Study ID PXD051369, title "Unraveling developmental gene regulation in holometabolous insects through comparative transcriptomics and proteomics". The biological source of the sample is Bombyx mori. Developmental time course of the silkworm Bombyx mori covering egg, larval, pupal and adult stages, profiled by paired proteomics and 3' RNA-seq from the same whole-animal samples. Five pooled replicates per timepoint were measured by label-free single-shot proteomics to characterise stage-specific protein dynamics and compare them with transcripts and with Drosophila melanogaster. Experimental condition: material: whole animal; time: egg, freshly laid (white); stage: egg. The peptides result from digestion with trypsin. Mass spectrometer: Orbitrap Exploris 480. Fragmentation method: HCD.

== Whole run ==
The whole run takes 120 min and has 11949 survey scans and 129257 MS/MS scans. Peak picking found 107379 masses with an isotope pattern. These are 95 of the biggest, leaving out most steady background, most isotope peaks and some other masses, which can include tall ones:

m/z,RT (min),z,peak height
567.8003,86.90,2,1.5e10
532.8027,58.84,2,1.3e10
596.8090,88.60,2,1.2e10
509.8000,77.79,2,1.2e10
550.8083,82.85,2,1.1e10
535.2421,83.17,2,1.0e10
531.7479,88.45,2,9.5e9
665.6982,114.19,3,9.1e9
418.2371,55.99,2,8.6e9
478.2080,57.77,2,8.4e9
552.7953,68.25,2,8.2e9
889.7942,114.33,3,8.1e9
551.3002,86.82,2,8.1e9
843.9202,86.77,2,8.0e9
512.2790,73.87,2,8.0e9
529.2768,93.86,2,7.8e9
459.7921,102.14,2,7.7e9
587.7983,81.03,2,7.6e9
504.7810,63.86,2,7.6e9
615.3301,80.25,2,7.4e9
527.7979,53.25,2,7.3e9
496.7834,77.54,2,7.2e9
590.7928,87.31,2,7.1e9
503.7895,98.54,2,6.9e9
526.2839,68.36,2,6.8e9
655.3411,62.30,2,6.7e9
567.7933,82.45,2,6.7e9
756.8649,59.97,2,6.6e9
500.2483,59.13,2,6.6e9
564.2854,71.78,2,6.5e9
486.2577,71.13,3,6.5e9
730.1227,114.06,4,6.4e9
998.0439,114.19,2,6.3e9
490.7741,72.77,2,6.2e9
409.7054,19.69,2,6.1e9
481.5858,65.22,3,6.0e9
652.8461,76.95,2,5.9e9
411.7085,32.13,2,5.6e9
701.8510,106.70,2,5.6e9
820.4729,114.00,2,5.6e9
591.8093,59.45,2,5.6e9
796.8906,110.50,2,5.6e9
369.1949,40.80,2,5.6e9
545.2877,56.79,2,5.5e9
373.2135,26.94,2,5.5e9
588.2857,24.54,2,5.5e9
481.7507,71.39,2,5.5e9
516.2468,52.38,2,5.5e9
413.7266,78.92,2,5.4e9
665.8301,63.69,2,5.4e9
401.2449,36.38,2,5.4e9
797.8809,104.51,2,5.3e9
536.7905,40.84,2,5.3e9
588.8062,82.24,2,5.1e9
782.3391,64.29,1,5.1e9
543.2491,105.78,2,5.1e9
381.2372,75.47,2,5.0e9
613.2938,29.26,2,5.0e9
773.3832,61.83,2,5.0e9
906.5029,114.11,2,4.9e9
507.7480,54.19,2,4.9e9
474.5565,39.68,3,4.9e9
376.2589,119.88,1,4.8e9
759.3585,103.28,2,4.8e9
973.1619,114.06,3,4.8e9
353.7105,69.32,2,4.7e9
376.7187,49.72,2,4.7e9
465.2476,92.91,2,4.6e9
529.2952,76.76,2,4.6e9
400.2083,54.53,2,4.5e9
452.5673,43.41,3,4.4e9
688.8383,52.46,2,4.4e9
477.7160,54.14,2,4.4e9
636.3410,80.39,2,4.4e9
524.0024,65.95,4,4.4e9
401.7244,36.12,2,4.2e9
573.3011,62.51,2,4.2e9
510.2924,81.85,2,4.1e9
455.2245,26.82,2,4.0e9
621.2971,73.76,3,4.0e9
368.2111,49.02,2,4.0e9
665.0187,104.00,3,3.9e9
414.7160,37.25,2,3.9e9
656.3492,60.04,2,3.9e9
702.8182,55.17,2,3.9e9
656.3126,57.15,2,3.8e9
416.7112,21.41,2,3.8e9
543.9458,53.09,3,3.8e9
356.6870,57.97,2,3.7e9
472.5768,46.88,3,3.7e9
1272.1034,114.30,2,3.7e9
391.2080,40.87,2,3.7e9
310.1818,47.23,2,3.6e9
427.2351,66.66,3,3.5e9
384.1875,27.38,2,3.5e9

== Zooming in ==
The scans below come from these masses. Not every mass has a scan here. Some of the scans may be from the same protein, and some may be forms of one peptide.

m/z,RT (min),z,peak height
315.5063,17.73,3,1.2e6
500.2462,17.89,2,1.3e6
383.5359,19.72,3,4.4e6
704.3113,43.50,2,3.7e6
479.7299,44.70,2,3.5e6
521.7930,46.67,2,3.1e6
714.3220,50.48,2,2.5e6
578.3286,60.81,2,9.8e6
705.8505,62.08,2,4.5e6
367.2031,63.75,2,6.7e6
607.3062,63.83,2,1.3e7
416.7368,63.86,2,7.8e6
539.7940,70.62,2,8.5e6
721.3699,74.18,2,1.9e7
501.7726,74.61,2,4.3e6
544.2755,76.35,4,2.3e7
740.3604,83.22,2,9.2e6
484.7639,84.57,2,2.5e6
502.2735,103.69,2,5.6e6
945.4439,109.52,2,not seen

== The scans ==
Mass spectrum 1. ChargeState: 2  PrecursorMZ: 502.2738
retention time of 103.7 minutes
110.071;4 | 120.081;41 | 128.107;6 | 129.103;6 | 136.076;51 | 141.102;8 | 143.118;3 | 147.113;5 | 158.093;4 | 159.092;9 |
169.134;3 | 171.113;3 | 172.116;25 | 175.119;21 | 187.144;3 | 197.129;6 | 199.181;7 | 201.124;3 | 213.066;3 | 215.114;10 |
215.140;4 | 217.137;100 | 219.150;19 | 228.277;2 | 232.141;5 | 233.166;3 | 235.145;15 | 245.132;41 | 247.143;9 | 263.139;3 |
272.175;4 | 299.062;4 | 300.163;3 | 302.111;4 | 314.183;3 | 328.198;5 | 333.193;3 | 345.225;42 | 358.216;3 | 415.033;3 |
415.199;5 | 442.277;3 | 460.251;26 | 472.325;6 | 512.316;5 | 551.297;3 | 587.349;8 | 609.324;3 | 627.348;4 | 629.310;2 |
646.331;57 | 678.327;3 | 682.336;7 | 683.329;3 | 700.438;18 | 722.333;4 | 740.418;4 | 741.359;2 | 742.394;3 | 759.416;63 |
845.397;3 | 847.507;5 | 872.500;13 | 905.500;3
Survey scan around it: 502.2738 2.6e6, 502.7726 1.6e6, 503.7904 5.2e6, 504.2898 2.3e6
Putative IDs:
1. MLLWDIGR [firm]
Source protein: MHD domain-containing protein (101740461, A0A8R1WKY8)
Marked peaks:
* 217.137 = a2
* 759.416 = y6
* 646.331 = y5
* 345.225 = y3
* 245.132 = b2
* 460.251 = y4
* 175.119 = y1
* 872.500 = y7
* 215.114 = y2-NH3
* 159.092 = immonium W
* 232.141 = y2
* 415.199 = int LWD
* 328.198 = y3-NH3
* 158.093 = y1-NH3
* 358.216 = b3
* 171.113 = int IG
* 143.118 = int IG-CO
* 742.394 = y6-NH3
* 629.310 = y5-NH3

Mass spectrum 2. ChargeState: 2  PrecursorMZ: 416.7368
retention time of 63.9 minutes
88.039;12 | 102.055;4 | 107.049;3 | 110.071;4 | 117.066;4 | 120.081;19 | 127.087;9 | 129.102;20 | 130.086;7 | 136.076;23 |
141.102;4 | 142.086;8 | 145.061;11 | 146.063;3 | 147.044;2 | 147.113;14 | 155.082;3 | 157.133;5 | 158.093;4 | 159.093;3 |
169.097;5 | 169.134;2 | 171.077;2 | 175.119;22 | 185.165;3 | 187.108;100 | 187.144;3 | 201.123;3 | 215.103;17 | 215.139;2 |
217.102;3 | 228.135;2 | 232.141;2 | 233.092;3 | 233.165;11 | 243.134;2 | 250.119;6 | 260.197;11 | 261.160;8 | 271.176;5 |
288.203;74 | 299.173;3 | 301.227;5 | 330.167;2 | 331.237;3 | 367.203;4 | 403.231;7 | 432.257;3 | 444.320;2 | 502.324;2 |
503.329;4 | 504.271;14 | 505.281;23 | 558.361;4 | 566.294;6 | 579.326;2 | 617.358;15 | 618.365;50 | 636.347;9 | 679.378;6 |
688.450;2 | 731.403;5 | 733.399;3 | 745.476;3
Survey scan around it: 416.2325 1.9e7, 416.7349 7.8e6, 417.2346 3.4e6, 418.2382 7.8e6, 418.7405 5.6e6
Putative IDs:
1. VPGFGSIR [good]
Source protein: Chorion early B (BmCho-113, A0A0K2S3Q5)
Marked peaks:
* 288.203 = y2
* 175.119 = y1
* 120.081 = immonium F
* 636.347 = y6
* 271.176 = y2-NH3
* 367.203 = y7(2+)
* 158.093 = y1-NH3
* 432.257 = y4
* 733.399 = y7
* 169.134 = a2
* 579.326 = y5

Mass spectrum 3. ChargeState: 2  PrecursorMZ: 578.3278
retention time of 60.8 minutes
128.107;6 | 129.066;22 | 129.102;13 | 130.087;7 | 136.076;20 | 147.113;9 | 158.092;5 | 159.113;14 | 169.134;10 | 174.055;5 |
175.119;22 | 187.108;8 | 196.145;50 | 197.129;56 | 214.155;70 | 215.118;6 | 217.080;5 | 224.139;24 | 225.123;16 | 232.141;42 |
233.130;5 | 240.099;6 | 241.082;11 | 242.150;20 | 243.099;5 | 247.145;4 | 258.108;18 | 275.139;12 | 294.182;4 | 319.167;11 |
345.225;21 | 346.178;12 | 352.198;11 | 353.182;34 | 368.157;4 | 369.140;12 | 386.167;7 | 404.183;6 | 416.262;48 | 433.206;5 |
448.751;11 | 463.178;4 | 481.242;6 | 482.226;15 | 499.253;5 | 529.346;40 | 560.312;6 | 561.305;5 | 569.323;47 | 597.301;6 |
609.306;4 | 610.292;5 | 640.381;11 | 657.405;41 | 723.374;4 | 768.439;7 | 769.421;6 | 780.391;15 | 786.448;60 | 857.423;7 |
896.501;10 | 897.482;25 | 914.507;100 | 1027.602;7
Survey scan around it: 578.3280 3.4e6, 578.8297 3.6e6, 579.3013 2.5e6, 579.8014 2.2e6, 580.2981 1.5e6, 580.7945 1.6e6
Putative IDs:
1. QIQEQLAIGR [firm]
Source protein: Protein transport protein SEC23 (A0A8R1WF59)
Marked peaks:
* 914.507 = y8
* 214.155 = a2
* 786.448 = y7
* 416.262 = y4
* 569.323 = p-H2O(2+)
* 232.141 = y2
* 657.405 = y6
* 529.346 = y5
* 353.182 = b3-NH3
* 897.482 = y8-NH3
* 224.139 = b2-H2O
* 175.119 = y1
* 345.225 = y3
* 242.150 = b2
* 258.108 = int QE
* 225.123 = b2-NH3
* 482.226 = b4-NH3
* 448.751 = y8-H2O(2+)
* 352.198 = b3-H2O
* 640.381 = y6-NH3
* 896.501 = y8-H2O
* 768.439 = y7-H2O
* 386.167 = int QEQ
* 240.099 = int QE-H2O
* 769.421 = y7-NH3
* 481.242 = b4-H2O
* 158.092 = y1-NH3
* 499.253 = b4
* 368.157 = int QEQ-H2O
* 723.374 = b6-NH3
* 609.306 = b5-H2O

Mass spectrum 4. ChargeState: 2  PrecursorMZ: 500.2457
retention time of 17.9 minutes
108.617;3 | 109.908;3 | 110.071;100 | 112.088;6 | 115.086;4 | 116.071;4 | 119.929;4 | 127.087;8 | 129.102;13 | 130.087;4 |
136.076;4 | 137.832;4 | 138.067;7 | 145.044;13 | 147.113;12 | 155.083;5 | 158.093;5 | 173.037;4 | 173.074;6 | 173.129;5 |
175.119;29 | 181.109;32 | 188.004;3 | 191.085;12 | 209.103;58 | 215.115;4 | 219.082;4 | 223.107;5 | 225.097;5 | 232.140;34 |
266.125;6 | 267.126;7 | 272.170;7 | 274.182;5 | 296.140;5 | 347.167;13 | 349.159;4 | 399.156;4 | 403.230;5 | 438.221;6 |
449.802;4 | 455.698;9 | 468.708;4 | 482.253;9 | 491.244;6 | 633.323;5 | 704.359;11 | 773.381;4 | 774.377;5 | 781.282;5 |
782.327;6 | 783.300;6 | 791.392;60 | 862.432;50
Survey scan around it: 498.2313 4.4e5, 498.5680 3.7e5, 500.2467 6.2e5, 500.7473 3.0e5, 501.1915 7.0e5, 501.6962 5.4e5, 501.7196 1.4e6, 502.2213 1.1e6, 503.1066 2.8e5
Putative IDs:
1. HASATEVER [firm]
Source protein: DNAJ9 (DNAJ9, Q2F608)
Marked peaks:
* 110.071 = immonium H
* 791.392 = y7
* 209.103 = b2
* 862.432 = y8
* 181.109 = a2
* 175.119 = y1
* 704.359 = y6
* 112.088 = immonium R-NH3
* 491.244 = p-H2O(2+)
* 633.323 = y5
* 774.377 = y7-NH3
* 403.230 = y3
* 296.140 = b3
* 158.093 = y1-NH3
* 773.381 = y7-H2O
* 349.159 = b4-H2O

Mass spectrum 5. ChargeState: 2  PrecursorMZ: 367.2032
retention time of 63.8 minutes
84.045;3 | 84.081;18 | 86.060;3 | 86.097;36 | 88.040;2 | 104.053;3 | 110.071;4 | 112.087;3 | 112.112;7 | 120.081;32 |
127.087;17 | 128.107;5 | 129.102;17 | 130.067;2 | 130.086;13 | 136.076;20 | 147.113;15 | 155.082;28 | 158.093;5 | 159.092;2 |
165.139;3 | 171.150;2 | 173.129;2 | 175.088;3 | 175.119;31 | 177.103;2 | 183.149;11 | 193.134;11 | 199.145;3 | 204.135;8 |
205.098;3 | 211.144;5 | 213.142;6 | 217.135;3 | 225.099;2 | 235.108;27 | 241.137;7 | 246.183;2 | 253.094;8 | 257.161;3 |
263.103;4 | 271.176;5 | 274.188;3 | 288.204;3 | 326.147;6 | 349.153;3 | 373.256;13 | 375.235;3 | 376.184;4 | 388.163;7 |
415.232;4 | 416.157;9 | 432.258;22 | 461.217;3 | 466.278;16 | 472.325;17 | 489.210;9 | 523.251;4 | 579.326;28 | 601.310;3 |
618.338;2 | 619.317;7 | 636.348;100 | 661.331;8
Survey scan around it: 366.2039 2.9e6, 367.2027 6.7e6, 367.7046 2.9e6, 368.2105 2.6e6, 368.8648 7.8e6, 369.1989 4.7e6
Against scan 2, this peptide measures about 99.07 Da lighter. The peaks in common include scan 2's y1, y2, y4, y5 and y6.
Putative IDs:
1. PGFGSIR [firm]
Source protein: Chorion early B (BmCho-113, A0A0K2S3Q5)
Marked peaks:
* 636.348 = y6
* 86.097 = immonium L/I
* 120.081 = immonium F
* 175.119 = y1
* 155.082 = b2
* 579.326 = y5
* 432.258 = y4
* 127.087 = a2
* 619.317 = y6-NH3
* 158.093 = y1-NH3
* 271.176 = y2-NH3
* 415.232 = y4-NH3
* 112.087 = immonium R-NH3
* 288.204 = y2
* 375.235 = y3
* 205.098 = int GF
* 349.153 = int GFGS
* 177.103 = int GF-CO
* 618.338 = y6-H2O

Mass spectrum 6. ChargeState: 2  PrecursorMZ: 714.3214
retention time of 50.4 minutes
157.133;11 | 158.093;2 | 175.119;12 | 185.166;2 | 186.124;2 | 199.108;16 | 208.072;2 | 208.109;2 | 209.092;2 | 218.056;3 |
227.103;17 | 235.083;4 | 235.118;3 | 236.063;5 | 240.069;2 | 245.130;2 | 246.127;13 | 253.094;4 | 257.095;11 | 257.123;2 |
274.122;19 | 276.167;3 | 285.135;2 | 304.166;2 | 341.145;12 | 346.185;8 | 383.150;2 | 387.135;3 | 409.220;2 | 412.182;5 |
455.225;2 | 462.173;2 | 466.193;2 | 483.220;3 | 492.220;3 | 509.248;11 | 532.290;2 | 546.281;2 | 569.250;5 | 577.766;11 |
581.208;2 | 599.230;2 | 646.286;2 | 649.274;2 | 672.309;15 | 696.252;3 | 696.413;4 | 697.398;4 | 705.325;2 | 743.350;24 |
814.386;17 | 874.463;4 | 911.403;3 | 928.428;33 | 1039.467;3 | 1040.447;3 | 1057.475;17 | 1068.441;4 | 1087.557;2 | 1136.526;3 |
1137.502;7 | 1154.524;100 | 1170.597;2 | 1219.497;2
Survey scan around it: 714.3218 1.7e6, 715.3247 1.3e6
Putative IDs:
1. LC(cam)PENAAYYGNR [firm]
Source protein: DNAJ9 (DNAJ9, Q2F608)
Marked peaks:
* 1154.524 = y10
* 928.428 = y8
* 743.350 = y6
* 274.122 = b2
* 814.386 = y7
* 227.103 = int PE
* 1057.475 = y9
* 199.108 = int PE-CO
* 672.309 = y5
* 246.127 = a2
* 341.145 = int PEN
* 175.119 = y1
* 577.766 = y10(2+)
* 509.248 = y4
* 346.185 = y3
* 1137.502 = y10-NH3
* 412.182 = int PENA
* 569.250 = y10-NH3(2+)
* 483.220 = int PENAA
* 387.135 = int C(cam)PE
* 1040.447 = y9-NH3
* 911.403 = y8-NH3
* 1039.467 = y9-H2O
* 492.220 = y4-NH3
* 705.325 = p-H2O(2+)
* 649.274 = y11-NH3(2+)
* 209.092 = int PE-H2O
* 646.286 = int PENAAY
* 158.093 = y1-NH3
* 257.123 = int NAA

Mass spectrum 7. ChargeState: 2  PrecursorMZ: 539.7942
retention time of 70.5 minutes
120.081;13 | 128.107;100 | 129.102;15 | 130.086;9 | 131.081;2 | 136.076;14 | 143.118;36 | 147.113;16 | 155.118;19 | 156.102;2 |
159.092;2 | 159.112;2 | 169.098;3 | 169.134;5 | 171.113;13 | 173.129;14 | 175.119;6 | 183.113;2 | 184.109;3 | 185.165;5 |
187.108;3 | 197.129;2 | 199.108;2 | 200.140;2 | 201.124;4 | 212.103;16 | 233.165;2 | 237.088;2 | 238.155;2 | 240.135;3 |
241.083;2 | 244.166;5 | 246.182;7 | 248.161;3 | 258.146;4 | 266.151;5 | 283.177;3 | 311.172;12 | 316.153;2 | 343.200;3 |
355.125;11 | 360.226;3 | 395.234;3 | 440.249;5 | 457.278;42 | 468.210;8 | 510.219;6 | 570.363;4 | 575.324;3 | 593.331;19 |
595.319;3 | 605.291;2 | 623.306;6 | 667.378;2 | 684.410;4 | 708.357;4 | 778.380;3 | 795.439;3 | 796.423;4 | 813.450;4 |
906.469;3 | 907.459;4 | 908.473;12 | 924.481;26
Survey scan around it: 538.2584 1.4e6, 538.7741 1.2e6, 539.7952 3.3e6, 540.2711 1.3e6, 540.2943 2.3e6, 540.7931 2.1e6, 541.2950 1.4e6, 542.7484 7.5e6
Putative IDs:
1. AVSLDPTFTK [firm]
Source protein: DNAJ9 (DNAJ9, Q2F608)
Marked peaks:
* 143.118 = a2
* 593.331 = y5
* 147.113 = y1
* 129.102 = y1-H2O
* 120.081 = immonium F
* 171.113 = b2
* 908.473 = y8
* 130.086 = y1-NH3
* 708.357 = y6
* 258.146 = b3
* 395.234 = y3
* 240.135 = b3-H2O
* 248.161 = y2
* 575.324 = y5-H2O
* 316.153 = int SLD

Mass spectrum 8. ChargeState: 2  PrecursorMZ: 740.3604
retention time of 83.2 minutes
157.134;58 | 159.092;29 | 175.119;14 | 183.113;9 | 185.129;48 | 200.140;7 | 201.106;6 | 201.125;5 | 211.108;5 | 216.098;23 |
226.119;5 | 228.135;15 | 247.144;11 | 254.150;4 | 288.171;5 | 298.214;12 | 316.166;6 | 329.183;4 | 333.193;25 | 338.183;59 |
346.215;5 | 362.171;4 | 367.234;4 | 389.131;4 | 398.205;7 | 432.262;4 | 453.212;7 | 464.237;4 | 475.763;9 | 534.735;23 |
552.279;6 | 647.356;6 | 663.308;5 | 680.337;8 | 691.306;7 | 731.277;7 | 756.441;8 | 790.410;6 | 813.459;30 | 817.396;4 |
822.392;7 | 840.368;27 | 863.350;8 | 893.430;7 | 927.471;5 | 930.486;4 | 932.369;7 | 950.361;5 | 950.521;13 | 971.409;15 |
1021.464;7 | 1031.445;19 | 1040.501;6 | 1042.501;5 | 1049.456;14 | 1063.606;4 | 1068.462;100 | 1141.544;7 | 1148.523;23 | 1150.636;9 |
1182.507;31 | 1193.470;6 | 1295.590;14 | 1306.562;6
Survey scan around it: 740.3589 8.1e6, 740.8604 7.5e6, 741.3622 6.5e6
Putative IDs:
1. AILNPMC(cam)QVDYR [firm]
Source protein: Protein transport protein SEC23 (A0A8R1WF59)
Marked peaks:
* 1068.462 = y8
* 338.183 = y2
* 157.134 = a2
* 185.129 = b2
* 1182.507 = y9
* 840.368 = y6
* 534.735 = y8(2+)
* 228.135 = int LN
* 971.409 = y7
* 175.119 = y1
* 1295.590 = y10
* 298.214 = b3
* 680.337 = y5
* 453.212 = y3
* 200.140 = int LN-CO
* 552.279 = y4
* 663.308 = y5-NH3
* 389.131 = int PMC(cam)

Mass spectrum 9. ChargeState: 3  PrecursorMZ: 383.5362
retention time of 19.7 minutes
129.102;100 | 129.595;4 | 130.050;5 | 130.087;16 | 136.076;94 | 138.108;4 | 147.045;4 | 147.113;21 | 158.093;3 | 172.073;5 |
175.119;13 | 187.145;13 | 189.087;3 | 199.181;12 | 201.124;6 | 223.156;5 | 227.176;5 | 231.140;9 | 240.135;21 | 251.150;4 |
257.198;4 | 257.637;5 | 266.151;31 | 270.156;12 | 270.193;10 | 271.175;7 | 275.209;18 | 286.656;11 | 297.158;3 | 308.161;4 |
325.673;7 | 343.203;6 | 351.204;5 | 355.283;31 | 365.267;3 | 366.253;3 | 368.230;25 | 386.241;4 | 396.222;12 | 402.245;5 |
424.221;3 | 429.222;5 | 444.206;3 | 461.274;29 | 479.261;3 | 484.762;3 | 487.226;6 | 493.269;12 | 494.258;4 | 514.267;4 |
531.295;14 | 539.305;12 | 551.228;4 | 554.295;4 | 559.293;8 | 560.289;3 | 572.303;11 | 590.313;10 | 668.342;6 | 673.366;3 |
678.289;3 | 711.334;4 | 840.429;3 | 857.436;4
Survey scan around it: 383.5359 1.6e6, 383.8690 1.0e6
Putative IDs:
1. ELMGKEGEKK [tentative]
Source protein: Transmembrane protein 177 (A0A8R2AH84), if the peptide is right
Marked peaks:
* 129.102 = y1-H2O
* 461.274 = y4
* 147.113 = y1
* 275.209 = y2
* 130.087 = y1-NH3
* 531.295 = a5
* 572.303 = y5-H2O
* 286.656 = y5-H2O(2+)
* 590.313 = y5
* 231.140 = y4(2+)
* 559.293 = b5
* 129.595 = y2-NH3(2+)
* 138.108 = y2(2+)
* 257.198 = y2-H2O
* 386.241 = y3-H2O

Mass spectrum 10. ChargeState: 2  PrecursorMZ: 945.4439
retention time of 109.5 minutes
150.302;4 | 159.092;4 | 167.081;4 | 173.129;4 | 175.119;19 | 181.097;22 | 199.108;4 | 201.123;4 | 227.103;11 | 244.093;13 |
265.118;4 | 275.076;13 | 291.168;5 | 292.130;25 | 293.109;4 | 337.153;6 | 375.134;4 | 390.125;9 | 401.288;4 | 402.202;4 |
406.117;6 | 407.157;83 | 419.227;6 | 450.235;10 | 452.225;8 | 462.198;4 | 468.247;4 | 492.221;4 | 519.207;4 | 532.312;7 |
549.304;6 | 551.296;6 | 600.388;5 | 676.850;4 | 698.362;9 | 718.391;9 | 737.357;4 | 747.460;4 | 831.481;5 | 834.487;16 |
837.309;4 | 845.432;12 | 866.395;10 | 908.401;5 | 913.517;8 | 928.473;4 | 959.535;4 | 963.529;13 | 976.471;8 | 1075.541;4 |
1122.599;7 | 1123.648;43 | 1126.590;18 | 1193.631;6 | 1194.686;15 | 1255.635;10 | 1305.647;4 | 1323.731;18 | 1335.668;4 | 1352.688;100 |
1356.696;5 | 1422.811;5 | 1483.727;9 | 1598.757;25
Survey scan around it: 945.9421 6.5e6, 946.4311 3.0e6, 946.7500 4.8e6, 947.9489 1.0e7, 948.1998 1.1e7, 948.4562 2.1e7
Putative IDs:
1. YQDMPEYESFAQLLR [firm]
Source protein: Protein transport protein SEC23 (A0A8R1WF59)
Marked peaks:
* 1352.688 = y11
* 407.157 = b3
* 1598.757 = y13
* 292.130 = b2
* 175.119 = y1
* 1126.590 = y9
* 834.487 = y7
* 963.529 = y8
* 244.093 = int QD
* 227.103 = int PE
* 1255.635 = y10
* 1483.727 = y12
* 600.388 = y5
* 676.850 = y11(2+)
* 519.207 = int PEYE
* 199.108 = int PE-CO
* 375.134 = int QDM
* 1335.668 = y11-NH3
* 401.288 = y3

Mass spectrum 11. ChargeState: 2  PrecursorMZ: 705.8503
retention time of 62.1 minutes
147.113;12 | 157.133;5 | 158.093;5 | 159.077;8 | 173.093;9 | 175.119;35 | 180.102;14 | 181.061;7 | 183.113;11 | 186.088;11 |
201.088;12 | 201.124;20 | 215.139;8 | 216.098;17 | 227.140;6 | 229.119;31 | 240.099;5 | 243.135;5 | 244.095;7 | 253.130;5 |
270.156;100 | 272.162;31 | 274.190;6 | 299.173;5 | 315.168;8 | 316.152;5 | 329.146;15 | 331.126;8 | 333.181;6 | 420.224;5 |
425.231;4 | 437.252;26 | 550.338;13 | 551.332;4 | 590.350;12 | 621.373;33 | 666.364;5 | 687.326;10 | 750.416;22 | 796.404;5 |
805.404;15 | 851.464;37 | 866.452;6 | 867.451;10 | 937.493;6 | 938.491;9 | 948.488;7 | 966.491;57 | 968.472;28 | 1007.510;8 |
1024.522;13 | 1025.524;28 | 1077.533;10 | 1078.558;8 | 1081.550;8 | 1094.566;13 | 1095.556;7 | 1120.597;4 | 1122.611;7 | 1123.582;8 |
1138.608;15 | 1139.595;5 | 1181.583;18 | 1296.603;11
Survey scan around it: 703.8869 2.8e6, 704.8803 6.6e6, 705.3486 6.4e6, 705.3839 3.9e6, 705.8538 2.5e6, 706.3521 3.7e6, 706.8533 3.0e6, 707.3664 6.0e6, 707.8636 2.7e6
Putative IDs:
1. LDSQDTEAIYVR as its M+1 isotope [firm]
Source protein: DNAJ9 (DNAJ9, Q2F608)
Marked peaks:
* 966.491 = y8
* 851.464 = y7
* 175.119 = y1
* 621.373 = y5
* 229.119 = b2
* 437.252 = y3
* 750.416 = y6
* 201.124 = a2
* 1181.583 = y10
* 550.338 = y4
* 1296.603 = y11
* 1077.533 = y9-NH3
* 331.126 = int DSQ
* 948.488 = y8-H2O
* 274.190 = y2
* 316.152 = b3
* 158.093 = y1-NH3
* 420.224 = y3-NH3

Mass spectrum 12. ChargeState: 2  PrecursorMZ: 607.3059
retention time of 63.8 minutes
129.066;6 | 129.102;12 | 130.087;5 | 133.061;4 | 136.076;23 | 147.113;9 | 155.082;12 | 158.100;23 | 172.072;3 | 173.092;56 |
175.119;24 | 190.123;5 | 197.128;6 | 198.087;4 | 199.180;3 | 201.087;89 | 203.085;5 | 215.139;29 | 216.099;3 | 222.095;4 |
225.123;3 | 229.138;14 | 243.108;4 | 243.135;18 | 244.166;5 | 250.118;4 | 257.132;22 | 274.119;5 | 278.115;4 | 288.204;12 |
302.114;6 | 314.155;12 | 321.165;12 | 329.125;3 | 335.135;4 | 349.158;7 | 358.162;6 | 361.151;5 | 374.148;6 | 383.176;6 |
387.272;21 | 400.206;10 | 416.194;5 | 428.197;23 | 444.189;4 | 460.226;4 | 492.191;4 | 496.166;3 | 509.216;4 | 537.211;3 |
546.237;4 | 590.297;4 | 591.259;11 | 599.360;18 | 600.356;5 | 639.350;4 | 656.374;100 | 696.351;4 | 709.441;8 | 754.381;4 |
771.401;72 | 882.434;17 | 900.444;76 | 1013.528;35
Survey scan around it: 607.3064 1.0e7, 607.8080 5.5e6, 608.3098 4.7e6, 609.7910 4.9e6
Putative IDs:
1. AEIEDGPDVLR [firm]
Source protein: Protein transport protein SEC23 (A0A8R1WF59)
Marked peaks:
* 656.374 = y6
* 201.087 = b2
* 900.444 = y8
* 771.401 = y7
* 173.092 = a2
* 1013.528 = y9
* 215.139 = int EI-CO
* 175.119 = y1
* 387.272 = y3
* 243.135 = int EI
* 882.434 = y8-H2O
* 155.082 = int GP
* 288.204 = y2
* 358.162 = int IED
* 639.350 = y6-NH3
* 754.381 = y7-NH3
* 225.123 = int EI-H2O

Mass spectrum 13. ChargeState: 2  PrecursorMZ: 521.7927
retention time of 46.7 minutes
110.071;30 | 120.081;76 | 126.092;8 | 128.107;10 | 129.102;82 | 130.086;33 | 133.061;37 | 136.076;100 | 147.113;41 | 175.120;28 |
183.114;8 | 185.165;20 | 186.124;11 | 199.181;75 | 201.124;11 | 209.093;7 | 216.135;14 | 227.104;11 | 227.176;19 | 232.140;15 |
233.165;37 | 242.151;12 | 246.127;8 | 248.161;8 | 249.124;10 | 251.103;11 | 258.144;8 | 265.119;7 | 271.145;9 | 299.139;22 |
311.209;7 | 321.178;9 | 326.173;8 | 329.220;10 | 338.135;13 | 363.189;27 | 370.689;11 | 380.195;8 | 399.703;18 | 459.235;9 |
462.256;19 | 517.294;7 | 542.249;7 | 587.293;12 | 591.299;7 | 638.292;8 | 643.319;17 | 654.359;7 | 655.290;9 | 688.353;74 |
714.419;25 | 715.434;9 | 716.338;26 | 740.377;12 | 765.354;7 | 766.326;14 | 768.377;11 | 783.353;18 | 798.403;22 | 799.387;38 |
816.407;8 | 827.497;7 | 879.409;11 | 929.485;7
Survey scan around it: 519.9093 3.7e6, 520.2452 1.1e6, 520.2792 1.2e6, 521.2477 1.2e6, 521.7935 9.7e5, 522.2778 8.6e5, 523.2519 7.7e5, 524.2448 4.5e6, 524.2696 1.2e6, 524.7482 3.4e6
Putative IDs:
1. IIQPEVSEK [firm]
Source protein: Odorant binding protein (A0A8R1WJM8)
Marked peaks:
* 129.102 = y1-H2O
* 199.181 = a2
* 688.353 = y6
* 147.113 = y1
* 799.387 = y7-NH3
* 130.086 = y1-NH3
* 363.189 = y3
* 798.403 = y7-H2O
* 227.176 = b2
* 462.256 = y4
* 399.703 = y7-H2O(2+)
* 816.407 = y7
* 258.144 = y2-H2O
* 326.173 = int PEV
* 591.299 = y5
* 542.249 = int PEVSE

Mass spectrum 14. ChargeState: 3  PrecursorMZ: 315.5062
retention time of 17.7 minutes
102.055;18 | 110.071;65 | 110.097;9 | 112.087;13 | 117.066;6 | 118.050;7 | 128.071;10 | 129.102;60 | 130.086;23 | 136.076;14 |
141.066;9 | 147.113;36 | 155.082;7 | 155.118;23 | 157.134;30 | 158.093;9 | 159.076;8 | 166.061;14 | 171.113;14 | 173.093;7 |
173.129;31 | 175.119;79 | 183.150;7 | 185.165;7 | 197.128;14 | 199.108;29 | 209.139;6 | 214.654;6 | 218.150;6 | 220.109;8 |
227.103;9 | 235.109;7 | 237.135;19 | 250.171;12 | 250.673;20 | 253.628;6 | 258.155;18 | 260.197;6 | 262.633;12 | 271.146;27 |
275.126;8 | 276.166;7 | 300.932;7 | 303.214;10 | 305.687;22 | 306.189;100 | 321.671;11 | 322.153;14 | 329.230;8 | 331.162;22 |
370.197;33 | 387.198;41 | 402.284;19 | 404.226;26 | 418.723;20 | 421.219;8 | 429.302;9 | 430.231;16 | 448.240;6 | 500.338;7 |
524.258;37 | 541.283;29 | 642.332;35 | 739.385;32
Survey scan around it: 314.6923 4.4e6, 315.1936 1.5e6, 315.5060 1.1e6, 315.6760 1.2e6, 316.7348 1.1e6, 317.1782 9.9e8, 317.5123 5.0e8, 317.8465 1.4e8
Putative IDs:
1. ALVHHPDR [firm]
Source protein: DNAJ9 (DNAJ9, Q2F608)
Marked peaks:
* 175.119 = y1
* 110.071 = immonium H
* 387.198 = y3
* 524.258 = y4
* 157.134 = a2
* 331.162 = y5(2+)
* 322.153 = y5-H2O(2+)
* 112.087 = immonium R-NH3
* 262.633 = y4(2+)
* 158.093 = y1-NH3
* 253.628 = y4-H2O(2+)

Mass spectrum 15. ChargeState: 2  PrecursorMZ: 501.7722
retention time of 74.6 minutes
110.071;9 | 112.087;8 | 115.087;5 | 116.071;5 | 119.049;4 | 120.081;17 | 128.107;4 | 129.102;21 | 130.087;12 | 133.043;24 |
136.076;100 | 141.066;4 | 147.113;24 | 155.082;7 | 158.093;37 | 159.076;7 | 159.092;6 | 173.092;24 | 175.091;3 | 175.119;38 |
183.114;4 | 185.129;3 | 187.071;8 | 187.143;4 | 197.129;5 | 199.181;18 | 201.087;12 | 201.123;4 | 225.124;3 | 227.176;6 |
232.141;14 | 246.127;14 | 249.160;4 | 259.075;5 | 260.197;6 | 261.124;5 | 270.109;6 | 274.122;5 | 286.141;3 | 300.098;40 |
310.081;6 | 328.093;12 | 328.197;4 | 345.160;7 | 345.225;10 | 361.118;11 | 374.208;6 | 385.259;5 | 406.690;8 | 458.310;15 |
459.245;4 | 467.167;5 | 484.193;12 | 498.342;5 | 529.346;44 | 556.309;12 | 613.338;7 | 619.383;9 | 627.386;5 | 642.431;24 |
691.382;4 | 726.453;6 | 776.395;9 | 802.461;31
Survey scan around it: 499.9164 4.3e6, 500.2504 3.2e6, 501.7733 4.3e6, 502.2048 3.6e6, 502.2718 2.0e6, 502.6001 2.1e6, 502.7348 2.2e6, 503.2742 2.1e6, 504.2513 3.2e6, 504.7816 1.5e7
Putative IDs:
1. AEC(cam)LALLGR [firm]
Source protein: DNAJ9 (DNAJ9, Q2F608)
Marked peaks:
* 529.346 = y5
* 175.119 = y1
* 158.093 = y1-NH3
* 802.461 = y7
* 642.431 = y6
* 173.092 = a2
* 133.043 = immonium C(cam)
* 458.310 = y4
* 232.141 = y2
* 201.087 = b2
* 361.118 = b3
* 345.225 = y3
* 112.087 = immonium R-NH3
* 345.160 = int C(cam)LA
* 328.197 = y3-NH3

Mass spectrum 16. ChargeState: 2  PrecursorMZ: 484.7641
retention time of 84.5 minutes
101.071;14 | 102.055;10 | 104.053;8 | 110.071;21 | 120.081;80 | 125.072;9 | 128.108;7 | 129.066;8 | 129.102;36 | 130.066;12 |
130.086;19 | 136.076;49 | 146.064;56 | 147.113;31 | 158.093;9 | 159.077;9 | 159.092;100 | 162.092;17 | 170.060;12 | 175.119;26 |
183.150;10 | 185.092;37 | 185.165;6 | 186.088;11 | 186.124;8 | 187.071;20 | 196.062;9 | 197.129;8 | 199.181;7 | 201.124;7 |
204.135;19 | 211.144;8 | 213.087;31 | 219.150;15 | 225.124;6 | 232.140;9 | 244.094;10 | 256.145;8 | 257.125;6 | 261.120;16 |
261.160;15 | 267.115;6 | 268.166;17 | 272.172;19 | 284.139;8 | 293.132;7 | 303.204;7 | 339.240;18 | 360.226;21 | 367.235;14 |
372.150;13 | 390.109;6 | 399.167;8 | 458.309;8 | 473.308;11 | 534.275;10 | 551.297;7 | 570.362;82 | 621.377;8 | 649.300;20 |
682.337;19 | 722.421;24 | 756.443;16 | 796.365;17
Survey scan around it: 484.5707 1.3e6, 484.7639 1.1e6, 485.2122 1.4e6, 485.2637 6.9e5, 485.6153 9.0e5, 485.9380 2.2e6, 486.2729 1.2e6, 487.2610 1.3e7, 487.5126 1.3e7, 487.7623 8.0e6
Putative IDs:
1. DPWPLGVGK [firm]
Source protein: Protein transport protein SEC23 (A0A8R1WF59)
Marked peaks:
* 159.092 = immonium W
* 570.362 = y6
* 185.092 = a2
* 129.102 = y1-H2O
* 213.087 = b2
* 147.113 = y1
* 360.226 = y4
* 204.135 = y2
* 130.086 = y1-NH3
* 268.166 = int PLG
* 756.443 = y7
* 367.235 = int PLGV
* 473.308 = y5
* 399.167 = b3
* 186.124 = y2-H2O
* 303.204 = y3
* 551.297 = int PWPLG

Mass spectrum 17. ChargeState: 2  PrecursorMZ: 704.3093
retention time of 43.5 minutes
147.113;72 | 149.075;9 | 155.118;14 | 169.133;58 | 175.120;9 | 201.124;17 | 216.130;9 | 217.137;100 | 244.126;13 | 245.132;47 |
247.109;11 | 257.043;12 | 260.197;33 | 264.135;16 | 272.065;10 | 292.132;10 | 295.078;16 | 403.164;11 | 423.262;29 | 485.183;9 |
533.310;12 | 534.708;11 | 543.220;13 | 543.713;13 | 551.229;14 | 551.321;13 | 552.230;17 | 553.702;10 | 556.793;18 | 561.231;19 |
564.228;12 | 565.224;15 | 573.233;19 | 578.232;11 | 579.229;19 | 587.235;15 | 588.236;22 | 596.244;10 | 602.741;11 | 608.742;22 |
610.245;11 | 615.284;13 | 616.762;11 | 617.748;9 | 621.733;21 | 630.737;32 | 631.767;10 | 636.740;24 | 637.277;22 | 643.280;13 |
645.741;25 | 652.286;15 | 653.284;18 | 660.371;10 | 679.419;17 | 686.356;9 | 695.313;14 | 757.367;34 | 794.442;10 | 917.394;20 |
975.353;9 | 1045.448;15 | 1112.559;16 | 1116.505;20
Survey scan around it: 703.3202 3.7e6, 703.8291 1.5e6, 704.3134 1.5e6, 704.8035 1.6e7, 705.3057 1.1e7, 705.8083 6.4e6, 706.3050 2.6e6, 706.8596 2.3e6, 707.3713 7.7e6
Putative IDs:
1. QYAGAC(cam)PVC(cam)PER [good]
Source protein: Odorant binding protein (A0A8R1WJM8)
Marked peaks:
* 757.367 = y6
* 1116.505 = y10
* 917.394 = y7
* 264.135 = a2
* 1045.448 = y9
* 695.313 = p-H2O(2+)
* 643.280 = y5-NH3
* 403.164 = b4-NH3
* 292.132 = b2
* 631.767 = y11-NH3(2+)
* 175.120 = y1

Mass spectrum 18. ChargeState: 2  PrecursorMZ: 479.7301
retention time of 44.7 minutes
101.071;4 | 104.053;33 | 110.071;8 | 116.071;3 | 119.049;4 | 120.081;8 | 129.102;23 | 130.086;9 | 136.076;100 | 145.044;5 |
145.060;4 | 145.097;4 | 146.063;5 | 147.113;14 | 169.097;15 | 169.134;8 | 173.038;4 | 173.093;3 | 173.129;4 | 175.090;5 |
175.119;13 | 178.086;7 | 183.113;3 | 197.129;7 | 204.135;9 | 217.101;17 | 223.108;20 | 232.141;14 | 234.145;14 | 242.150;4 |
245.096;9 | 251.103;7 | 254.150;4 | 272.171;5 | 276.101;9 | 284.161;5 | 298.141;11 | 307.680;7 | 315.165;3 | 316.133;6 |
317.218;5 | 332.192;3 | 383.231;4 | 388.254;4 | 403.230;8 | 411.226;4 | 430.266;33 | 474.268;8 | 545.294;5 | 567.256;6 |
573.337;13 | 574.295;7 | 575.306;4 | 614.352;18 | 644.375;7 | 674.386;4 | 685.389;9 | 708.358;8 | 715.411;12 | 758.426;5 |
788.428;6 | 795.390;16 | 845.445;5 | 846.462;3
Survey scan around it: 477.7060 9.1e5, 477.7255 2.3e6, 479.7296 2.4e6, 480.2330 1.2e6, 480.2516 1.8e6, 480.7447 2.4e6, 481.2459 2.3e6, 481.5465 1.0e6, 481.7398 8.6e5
Putative IDs:
1. YSYDPVSK [firm]
Source protein: MHD domain-containing protein (101740461, A0A8R1WKY8)
Marked peaks:
* 136.076 = immonium Y
* 430.266 = y4
* 129.102 = y1-H2O
* 223.108 = a2
* 795.390 = y7
* 234.145 = y2
* 147.113 = y1
* 130.086 = y1-NH3
* 708.358 = y6
* 251.103 = b2
* 545.294 = y5
* 284.161 = int PVS

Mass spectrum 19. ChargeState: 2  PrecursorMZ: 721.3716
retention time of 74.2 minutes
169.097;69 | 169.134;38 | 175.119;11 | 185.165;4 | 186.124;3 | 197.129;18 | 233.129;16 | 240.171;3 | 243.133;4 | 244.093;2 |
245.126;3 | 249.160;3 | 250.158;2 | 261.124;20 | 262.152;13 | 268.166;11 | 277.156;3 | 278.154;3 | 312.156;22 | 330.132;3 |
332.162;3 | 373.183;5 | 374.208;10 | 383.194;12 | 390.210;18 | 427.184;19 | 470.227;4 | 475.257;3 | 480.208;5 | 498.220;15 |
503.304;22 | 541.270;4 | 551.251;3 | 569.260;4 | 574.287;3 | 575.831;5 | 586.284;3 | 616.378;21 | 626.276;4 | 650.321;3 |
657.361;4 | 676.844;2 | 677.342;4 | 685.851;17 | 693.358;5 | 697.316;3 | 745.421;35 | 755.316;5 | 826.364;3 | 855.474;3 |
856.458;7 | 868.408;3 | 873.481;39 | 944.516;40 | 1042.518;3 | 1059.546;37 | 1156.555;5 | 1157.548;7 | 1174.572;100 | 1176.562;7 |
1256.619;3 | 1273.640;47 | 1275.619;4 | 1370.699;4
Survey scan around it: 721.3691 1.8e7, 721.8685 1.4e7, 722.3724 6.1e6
Putative IDs:
1. APVDDAQEILQSR [firm]
Source protein: Protein transport protein SEC23 (A0A8R1WF59)
Marked peaks:
* 1174.572 = y10
* 169.097 = b2
* 1273.640 = y11
* 944.516 = y8
* 873.481 = y7
* 169.134 = int PV-CO
* 1059.546 = y9
* 745.421 = y6
* 312.156 = int PVD
* 616.378 = y5
* 427.184 = int PVDD
* 390.210 = y3
* 197.129 = int PV
* 685.851 = y12(2+)
* 498.220 = b5
* 262.152 = y2
* 383.194 = b4
* 268.166 = b3
* 175.119 = y1
* 1157.548 = y10-NH3
* 856.458 = y7-NH3
* 373.183 = y3-NH3
* 480.208 = b5-H2O
* 1156.555 = y10-H2O
* 243.133 = int EI
* 626.276 = int PVDDAQ
* 1370.699 = y12
* 569.260 = b6
* 677.342 = y12-NH3(2+)
* 470.227 = a5
* 330.132 = int VDD
* 826.364 = b8
* 855.474 = y7-H2O
* 1042.518 = y9-NH3
* 551.251 = b6-H2O
* 1256.619 = y11-NH3
* 240.171 = a3
* 245.126 = y2-NH3
* 697.316 = b7
* 250.158 = b3-H2O
* 676.844 = y12-H2O(2+)

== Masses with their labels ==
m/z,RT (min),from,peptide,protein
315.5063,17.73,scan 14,ALVHHPDR,DNAJ9
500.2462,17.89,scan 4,HASATEVER,DNAJ9
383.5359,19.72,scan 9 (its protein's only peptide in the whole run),ELMGKEGEKK (uncertain),"Transmembrane protein 177 (A0A8R2AH84), if the peptide is right (rests on one peptide)"
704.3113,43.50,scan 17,QYAGAC(cam)PVC(cam)PER,Odorant binding protein (A0A8R1WJM8)
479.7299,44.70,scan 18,YSYDPVSK,MHD domain-containing protein (A0A8R1WKY8)
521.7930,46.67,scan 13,IIQPEVSEK,Odorant binding protein (A0A8R1WJM8)
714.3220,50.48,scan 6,LC(cam)PENAAYYGNR,DNAJ9
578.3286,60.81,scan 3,QIQEQLAIGR,Protein transport protein SEC23 (A0A8R1WF59)
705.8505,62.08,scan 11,LDSQDTEAIYVR as its M+1 isotope,DNAJ9
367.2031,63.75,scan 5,PGFGSIR,BmCho-113
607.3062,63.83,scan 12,AEIEDGPDVLR,Protein transport protein SEC23 (A0A8R1WF59)
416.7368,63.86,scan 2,VPGFGSIR,BmCho-113
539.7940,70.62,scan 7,AVSLDPTFTK,DNAJ9
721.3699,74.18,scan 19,APVDDAQEILQSR,Protein transport protein SEC23 (A0A8R1WF59)
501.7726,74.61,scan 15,AEC(cam)LALLGR,DNAJ9
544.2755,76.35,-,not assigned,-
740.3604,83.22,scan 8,AILNPMC(cam)QVDYR,Protein transport protein SEC23 (A0A8R1WF59)
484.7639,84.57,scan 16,DPWPLGVGK,Protein transport protein SEC23 (A0A8R1WF59)
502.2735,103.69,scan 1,MLLWDIGR,MHD domain-containing protein (A0A8R1WKY8)
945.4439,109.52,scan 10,YQDMPEYESFAQLLR,Protein transport protein SEC23 (A0A8R1WF59)

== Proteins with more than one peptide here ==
- Scans 1 and 18: 2 peptides of MHD domain-containing protein (101740461, A0A8R1WKY8). These scans cover residues 328-343 of its 416 residues.
- Scans 2 and 5: 2 peptides of Chorion early B (BmCho-113, A0A0K2S3Q5). These scans cover residues 25-32 of its 177 residues.
- Scans 3, 8, 10, 12, 16 and 19: 6 peptides of Protein transport protein SEC23 (A0A8R1WF59). These scans cover residues 68-79, 199-208, 252-260, 535-545 and 673-700 of its 773 residues.
- Scans 4, 6, 7, 11, 14 and 15: 6 peptides of DNAJ9 (DNAJ9, Q2F608). These scans cover residues 75-86, 106-115, 200-208, 222-233 and 422-438 of its 515 residues.
- Scans 13 and 17: 2 peptides of Odorant binding protein (A0A8R1WJM8). These scans cover residues 43-51 and 154-165 of its 186 residues.